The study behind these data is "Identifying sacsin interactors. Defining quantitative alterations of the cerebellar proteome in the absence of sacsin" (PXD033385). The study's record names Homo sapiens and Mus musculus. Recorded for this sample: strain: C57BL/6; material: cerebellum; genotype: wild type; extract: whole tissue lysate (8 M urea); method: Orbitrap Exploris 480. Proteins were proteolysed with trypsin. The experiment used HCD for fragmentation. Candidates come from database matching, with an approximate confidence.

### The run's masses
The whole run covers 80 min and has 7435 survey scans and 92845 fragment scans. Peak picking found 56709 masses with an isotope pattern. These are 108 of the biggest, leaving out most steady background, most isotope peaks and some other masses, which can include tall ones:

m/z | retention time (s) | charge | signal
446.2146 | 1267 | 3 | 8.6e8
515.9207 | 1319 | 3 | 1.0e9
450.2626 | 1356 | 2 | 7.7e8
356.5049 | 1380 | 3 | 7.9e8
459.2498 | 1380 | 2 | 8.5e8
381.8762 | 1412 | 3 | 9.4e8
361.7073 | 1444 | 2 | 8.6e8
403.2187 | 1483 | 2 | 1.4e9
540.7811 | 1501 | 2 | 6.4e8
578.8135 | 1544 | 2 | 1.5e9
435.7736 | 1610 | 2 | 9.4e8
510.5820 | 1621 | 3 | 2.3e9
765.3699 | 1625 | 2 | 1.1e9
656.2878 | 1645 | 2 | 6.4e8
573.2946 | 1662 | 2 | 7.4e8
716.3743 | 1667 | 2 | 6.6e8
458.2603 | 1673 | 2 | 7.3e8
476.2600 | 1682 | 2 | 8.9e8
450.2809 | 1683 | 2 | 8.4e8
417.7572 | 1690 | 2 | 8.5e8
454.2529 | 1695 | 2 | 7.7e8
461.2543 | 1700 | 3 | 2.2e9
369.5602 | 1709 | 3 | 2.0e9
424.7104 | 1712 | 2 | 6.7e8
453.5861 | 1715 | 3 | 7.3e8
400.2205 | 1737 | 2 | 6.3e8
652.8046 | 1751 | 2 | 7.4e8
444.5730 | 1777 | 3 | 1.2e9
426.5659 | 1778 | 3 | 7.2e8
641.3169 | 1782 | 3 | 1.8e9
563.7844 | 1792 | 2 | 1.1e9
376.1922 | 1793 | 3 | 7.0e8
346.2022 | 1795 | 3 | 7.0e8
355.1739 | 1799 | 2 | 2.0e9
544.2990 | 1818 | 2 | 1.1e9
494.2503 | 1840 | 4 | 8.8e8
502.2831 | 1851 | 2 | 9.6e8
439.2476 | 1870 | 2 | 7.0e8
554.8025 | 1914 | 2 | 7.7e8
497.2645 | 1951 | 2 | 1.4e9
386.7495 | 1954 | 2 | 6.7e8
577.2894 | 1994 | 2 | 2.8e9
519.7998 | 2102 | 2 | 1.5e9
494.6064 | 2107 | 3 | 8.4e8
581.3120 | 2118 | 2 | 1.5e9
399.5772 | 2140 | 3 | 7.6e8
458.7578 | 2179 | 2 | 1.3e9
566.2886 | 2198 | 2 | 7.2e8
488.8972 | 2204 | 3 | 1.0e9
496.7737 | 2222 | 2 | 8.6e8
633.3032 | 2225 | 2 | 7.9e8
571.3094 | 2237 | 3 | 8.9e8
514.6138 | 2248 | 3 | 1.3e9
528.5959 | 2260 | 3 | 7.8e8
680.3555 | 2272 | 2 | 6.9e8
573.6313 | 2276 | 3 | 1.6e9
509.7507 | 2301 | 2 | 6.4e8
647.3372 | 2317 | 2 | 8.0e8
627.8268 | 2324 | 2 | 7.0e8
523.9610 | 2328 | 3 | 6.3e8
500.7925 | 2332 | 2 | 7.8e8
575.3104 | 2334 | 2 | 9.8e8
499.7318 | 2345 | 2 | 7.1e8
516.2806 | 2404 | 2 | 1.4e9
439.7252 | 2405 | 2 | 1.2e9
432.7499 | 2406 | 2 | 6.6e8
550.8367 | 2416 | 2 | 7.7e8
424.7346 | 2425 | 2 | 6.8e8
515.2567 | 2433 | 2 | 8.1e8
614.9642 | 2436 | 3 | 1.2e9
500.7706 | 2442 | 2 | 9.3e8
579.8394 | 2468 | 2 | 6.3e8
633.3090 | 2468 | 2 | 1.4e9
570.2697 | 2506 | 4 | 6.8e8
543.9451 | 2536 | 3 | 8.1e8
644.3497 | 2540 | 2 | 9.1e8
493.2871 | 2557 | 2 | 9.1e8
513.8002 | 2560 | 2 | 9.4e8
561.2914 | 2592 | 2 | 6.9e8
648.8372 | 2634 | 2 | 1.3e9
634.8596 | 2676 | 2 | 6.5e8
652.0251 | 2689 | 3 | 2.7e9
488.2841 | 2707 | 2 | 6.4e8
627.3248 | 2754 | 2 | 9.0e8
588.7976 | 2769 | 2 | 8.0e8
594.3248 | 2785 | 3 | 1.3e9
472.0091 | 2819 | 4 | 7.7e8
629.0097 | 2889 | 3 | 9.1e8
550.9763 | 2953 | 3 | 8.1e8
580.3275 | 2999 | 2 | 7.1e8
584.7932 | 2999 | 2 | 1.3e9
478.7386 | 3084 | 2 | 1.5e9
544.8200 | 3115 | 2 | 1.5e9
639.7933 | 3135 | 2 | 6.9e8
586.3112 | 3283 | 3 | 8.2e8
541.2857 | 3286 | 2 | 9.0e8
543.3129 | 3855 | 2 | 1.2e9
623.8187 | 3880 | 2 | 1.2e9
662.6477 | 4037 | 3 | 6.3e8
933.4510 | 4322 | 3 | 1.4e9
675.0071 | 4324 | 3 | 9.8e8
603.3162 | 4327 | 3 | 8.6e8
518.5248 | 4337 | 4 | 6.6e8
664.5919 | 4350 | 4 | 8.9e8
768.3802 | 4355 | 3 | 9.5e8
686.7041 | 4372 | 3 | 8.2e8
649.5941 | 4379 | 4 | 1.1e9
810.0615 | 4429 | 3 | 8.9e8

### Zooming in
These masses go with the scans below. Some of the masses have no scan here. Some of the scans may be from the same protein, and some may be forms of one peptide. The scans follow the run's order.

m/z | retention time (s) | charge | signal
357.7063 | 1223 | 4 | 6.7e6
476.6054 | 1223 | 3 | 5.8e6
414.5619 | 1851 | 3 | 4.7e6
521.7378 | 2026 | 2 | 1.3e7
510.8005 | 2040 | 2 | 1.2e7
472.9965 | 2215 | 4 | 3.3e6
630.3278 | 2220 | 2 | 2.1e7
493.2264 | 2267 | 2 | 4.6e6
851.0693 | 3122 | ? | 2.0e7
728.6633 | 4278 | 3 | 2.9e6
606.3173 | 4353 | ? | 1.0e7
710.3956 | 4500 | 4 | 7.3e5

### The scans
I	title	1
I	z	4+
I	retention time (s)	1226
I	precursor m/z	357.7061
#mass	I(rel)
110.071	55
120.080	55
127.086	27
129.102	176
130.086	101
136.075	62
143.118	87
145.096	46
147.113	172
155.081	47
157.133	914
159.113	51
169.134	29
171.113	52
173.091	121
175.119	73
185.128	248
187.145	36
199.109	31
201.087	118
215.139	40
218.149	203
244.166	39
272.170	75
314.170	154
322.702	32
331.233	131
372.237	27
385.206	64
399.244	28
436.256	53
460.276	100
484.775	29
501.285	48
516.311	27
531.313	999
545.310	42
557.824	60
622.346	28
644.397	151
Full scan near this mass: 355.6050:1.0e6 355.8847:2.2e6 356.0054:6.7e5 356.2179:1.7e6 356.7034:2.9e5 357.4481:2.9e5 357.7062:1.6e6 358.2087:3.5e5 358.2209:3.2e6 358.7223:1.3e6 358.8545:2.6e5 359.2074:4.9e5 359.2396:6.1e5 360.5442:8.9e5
Matches: {"LAEIMNRKEPVK": 0.90}
Protein: Rho-associated protein kinase 2 (Rock2, P70336)
Assignments: 157.133 -> a2 | 185.128 -> b2 | 129.102 -> y1-H2O | 147.113 -> y1 | 314.170 -> b3 | 130.086 -> y1-NH3 | 557.824 -> y9++ | 501.285 -> y8++ | 399.244 -> internal-NRK | 622.346 -> y10++

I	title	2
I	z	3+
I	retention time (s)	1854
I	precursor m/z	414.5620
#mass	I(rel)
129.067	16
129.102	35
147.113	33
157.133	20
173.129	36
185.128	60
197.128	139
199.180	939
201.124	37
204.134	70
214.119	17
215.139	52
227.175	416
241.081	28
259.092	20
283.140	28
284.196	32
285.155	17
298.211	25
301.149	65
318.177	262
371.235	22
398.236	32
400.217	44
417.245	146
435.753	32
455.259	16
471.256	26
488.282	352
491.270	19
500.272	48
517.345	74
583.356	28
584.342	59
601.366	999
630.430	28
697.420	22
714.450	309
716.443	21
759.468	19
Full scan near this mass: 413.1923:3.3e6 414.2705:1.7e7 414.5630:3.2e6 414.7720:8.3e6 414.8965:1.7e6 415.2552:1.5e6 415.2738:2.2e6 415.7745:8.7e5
Matches: {"ELEEE(-h2o)ITLRK": 0.20, "ELEE(-h2o)EITLRK": 0.15}
Protein: Rho-associated protein kinase 2 (Rock2, P70336), if the peptide is right
Assignments, assuming the first: 517.345 -> y4 | 215.139 -> a2 | 500.272 -> y8++ | 129.102 -> y1-H2O | 147.113 -> y1 | 435.753 -> y7++ | 630.430 -> y5 | 371.235 -> y6++ | 491.270 -> y8-H2O++

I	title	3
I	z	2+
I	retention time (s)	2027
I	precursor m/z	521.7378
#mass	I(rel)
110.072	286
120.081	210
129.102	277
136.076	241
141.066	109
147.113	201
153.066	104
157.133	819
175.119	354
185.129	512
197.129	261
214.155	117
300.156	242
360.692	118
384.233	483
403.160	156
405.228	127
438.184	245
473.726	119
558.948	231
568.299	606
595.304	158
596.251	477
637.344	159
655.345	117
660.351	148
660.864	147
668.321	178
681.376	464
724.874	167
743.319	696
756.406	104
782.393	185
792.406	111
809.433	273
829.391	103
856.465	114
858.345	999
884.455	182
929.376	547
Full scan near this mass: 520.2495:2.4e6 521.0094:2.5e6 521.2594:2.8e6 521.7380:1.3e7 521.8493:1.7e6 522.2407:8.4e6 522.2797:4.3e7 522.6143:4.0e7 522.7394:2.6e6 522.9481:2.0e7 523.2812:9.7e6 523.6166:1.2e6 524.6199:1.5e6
Matches: {"LADFGTC(cam)MK": 0.99}
Protein: Rho-associated protein kinase 2 (Rock2, P70336) (or a close relative)
Assignments: 858.345 -> y7 | 157.133 -> a2 | 743.319 -> y6 | 929.376 -> y8 | 185.129 -> b2 | 596.251 -> y5 | 129.102 -> y1-H2O | 438.184 -> y3 | 300.156 -> b3 | 120.081 -> immonium F | 147.113 -> y1
Further peaks fit a co-eluting peptide: RAVGPSSTQLYMVR, charge 3, m/z 522.28; its peaks: 175.119 -> y1 | 384.233 -> b4 | 405.228 -> y3 | 681.376 -> y5 | 809.433 -> y6 | 884.455 -> b9

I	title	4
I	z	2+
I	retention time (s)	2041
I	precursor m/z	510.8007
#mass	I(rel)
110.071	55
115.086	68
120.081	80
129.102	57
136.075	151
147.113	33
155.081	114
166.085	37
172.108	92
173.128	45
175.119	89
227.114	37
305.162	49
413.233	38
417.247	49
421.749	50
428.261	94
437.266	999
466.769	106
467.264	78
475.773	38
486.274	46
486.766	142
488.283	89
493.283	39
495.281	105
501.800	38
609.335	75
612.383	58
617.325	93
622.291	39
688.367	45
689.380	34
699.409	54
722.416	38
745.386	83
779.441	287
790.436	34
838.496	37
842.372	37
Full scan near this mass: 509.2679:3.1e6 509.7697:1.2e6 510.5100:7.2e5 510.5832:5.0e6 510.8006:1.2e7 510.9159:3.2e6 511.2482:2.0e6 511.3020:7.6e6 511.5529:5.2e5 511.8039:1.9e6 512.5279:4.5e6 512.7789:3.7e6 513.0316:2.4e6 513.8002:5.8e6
Matches: {"QLRTVTFR": 0.55}
Protein: E3 ubiquitin-protein ligase DZIP3 (DZIP3, Q86Y13, Homo sapiens), if the peptide is right
Assignments: 779.441 -> y6 | 175.119 -> y1 | 120.081 -> immonium F | 699.409 -> b6 | 305.162 -> y2-NH3 | 501.800 -> p-H2O++

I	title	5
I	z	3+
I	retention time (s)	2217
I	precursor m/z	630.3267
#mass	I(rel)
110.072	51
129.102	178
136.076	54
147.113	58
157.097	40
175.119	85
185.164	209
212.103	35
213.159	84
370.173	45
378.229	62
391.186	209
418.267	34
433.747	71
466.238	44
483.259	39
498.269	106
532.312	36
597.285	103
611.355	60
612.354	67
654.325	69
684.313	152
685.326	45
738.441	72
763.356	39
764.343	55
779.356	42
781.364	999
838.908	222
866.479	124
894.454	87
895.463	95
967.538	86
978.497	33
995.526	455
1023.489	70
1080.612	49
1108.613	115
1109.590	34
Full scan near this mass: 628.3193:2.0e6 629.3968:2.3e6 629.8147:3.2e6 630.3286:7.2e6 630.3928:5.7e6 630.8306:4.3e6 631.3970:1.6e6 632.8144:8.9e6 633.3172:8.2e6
Matches: {"VLSRPNAQELPSMYQR": 0.99}
Protein: Prohibitin-2 (Phb2, O35129)
Assignments: 781.364 -> y6 | 995.526 -> b9 | 838.908 -> y14++ | 391.186 -> y6++ | 185.164 -> a2 | 684.313 -> y5 | 866.479 -> b8 | 1108.613 -> b10 | 498.269 -> b9++ | 597.285 -> y4 | 895.463 -> y15++ | 894.454 -> y7 | 175.119 -> y1 | 213.159 -> b2 | 433.747 -> b8++ | 1023.489 -> y8 | 764.343 -> y6-NH3 | 136.076 -> immonium Y | 1080.612 -> a10 | 466.238 -> y3 | 763.356 -> y6-H2O | 212.103 -> internal-PN | 978.497 -> b9-NH3

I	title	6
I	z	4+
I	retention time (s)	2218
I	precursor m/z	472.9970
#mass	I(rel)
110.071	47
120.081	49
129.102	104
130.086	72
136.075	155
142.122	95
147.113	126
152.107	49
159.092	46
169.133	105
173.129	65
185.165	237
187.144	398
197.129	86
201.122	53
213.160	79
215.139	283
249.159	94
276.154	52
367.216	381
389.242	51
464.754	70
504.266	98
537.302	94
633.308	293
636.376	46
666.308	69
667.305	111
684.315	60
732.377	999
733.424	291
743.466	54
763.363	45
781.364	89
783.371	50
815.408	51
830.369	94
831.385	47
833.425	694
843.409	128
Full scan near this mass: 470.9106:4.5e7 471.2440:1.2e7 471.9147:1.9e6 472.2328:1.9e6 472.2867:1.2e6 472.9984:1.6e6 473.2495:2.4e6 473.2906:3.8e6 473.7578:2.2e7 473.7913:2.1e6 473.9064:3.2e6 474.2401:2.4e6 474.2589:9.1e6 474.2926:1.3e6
Same neutral mass as scan 5, at another charge and at about the same time. Shared peaks include scan 5's b2, y5 and y6.
Matches: {"VLSRPNAQELPSMYQR": 0.60, "SDVPGVVKTGSTKELDEK": 0.05}
Protein: Prohibitin-2 (Phb2, O35129), if the peptide is right
Assignments, assuming the first: 185.165 -> a2 | 136.075 -> immonium Y | 781.364 -> y6 | 213.160 -> b2 | 666.308 -> y5-H2O | 684.315 -> y5 | 763.363 -> y6-H2O
Further peaks fit a co-eluting peptide: LTVEDLEK, charge 2, m/z 473.76; its peaks: 147.113 -> y1 | 215.139 -> b2 | 276.154 -> y2 | 389.242 -> y3 | 504.266 -> y4 | 633.308 -> y5 | 732.377 -> y6 | 833.425 -> y7

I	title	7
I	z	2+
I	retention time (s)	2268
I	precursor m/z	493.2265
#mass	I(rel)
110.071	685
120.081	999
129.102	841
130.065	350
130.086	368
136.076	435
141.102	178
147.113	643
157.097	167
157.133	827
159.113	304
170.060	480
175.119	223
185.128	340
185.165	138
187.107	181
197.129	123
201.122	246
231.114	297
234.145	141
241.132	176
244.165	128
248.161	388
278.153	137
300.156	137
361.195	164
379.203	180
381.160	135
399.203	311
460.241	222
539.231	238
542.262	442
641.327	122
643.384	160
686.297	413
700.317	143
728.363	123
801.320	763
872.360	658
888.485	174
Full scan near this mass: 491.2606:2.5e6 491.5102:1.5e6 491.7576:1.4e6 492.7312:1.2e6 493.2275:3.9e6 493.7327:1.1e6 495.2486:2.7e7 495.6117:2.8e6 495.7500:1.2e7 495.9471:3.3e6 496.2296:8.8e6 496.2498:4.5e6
Compared with scan 3, this peptide measures about 57.02 Da lighter. The peaks in common include that scan's b2, b3 and y1. Shifted by that mass: scan 3's y3 to 381.160, y5 to 539.231, y6 to 686.297, y7 to 801.320, y8 to 872.360.
Matches: {"LADFGTCMK": 0.99}
Protein: Rho-associated protein kinase 2 (Rock2, P70336) (or a close relative)
Assignments: 120.081 -> immonium F | 129.102 -> y1-H2O | 157.133 -> a2 | 801.320 -> y7 | 872.360 -> y8 | 147.113 -> y1 | 686.297 -> y6 | 130.086 -> y1-NH3 | 185.128 -> b2 | 539.231 -> y5 | 278.153 -> y2 | 300.156 -> b3 | 381.160 -> y3

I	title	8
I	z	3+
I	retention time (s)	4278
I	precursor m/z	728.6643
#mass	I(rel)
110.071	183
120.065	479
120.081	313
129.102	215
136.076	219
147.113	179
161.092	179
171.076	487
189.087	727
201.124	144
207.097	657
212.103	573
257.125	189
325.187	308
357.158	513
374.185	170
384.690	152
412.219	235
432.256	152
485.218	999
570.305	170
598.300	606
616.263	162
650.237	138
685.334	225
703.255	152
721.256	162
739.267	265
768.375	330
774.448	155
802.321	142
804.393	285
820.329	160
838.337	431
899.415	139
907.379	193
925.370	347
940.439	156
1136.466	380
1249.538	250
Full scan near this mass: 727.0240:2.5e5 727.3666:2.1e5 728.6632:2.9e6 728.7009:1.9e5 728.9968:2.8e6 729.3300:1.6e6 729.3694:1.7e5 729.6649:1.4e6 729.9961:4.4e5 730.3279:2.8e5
Matches: {"STGC(cam)DFAVSPNLMPMQQIST": 0.90}
Protein: Succinyl-CoA:3-ketoacid coenzyme A transferase 1, mitochondrial (Oxct1, Q9D0K2)
Assignments: 485.218 -> internal-PMQQ | 189.087 -> b2 | 207.097 -> y2 | 598.300 -> internal-PMQQI | 212.103 -> internal-PN | 357.158 -> internal-PMQ | 171.076 -> b2-H2O | 120.065 -> y1 | 838.337 -> b8 | 1136.466 -> b11 | 925.370 -> b9 | 120.081 -> immonium F | 325.187 -> internal-PNL | 804.393 -> y7 | 739.267 -> b7 | 412.219 -> internal-SPNL | 685.334 -> internal-PMQQIS | 257.125 -> internal-QQ | 161.092 -> a2 | 721.256 -> b7-H2O | 820.329 -> b8-H2O | 201.124 -> internal-IS

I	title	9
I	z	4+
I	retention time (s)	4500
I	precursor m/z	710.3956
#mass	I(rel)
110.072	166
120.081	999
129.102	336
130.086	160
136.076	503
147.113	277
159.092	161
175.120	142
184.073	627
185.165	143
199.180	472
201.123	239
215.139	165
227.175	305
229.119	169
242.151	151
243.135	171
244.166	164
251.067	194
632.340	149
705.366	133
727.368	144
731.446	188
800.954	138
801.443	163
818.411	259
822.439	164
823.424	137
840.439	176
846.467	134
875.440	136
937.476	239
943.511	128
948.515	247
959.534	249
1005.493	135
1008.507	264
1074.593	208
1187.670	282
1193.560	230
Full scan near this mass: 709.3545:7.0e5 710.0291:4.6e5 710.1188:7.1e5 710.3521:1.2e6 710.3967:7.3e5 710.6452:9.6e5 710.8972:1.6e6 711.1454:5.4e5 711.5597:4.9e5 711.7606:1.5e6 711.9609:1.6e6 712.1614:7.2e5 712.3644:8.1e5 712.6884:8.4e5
Matches: {"SPINVESLLDGLNSLVLDLDFPALRK": 0.90}
Protein: Rho-associated protein kinase 2 (Rock2, P70336)
Assignments: 120.081 -> immonium F | 129.102 -> y1-H2O | 1187.670 -> y10 | 147.113 -> y1 | 1074.593 -> y9 | 731.446 -> y6 | 840.439 -> b8 | 822.439 -> b8-H2O | 244.166 -> y4++ | 130.086 -> y1-NH3 | 727.368 -> b7 | 800.954 -> y14++ | 823.424 -> b8-NH3 | 846.467 -> y7 | 943.511 -> y17++

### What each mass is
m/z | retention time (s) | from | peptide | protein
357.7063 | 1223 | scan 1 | LAEIMNRKEPVK | Rock2
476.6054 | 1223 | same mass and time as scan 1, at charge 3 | LAEIMNRKEPVK | Rock2
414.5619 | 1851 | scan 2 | ELEEE(-h2o)ITLRK (only a guess) | Rock2, if the peptide is right
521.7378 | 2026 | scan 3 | LADFGTC(cam)MK | Rock2 (or a close relative)
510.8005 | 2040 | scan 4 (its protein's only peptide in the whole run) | QLRTVTFR (uncertain) | DZIP3, if the peptide is right (rests on one peptide)
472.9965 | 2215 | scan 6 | VLSRPNAQELPSMYQR (uncertain) | Phb2, if the peptide is right
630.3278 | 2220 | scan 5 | VLSRPNAQELPSMYQR | Phb2
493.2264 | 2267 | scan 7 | LADFGTCMK | Rock2 (or a close relative)
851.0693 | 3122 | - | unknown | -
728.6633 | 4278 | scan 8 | STGC(cam)DFAVSPNLMPMQQIST | Oxct1
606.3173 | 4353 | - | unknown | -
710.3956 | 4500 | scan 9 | SPINVESLLDGLNSLVLDLDFPALRK | Rock2

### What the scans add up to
- Scans 1, 3, 7 and 9: 3 peptides of Rho-associated protein kinase 2 (Rock2, P70336). These scans cover residues 39-64, 230-238 and 1038-1049 of its 1388 residues. 1 of the peptides could also come from a close relative. Scan 2 may belong here too.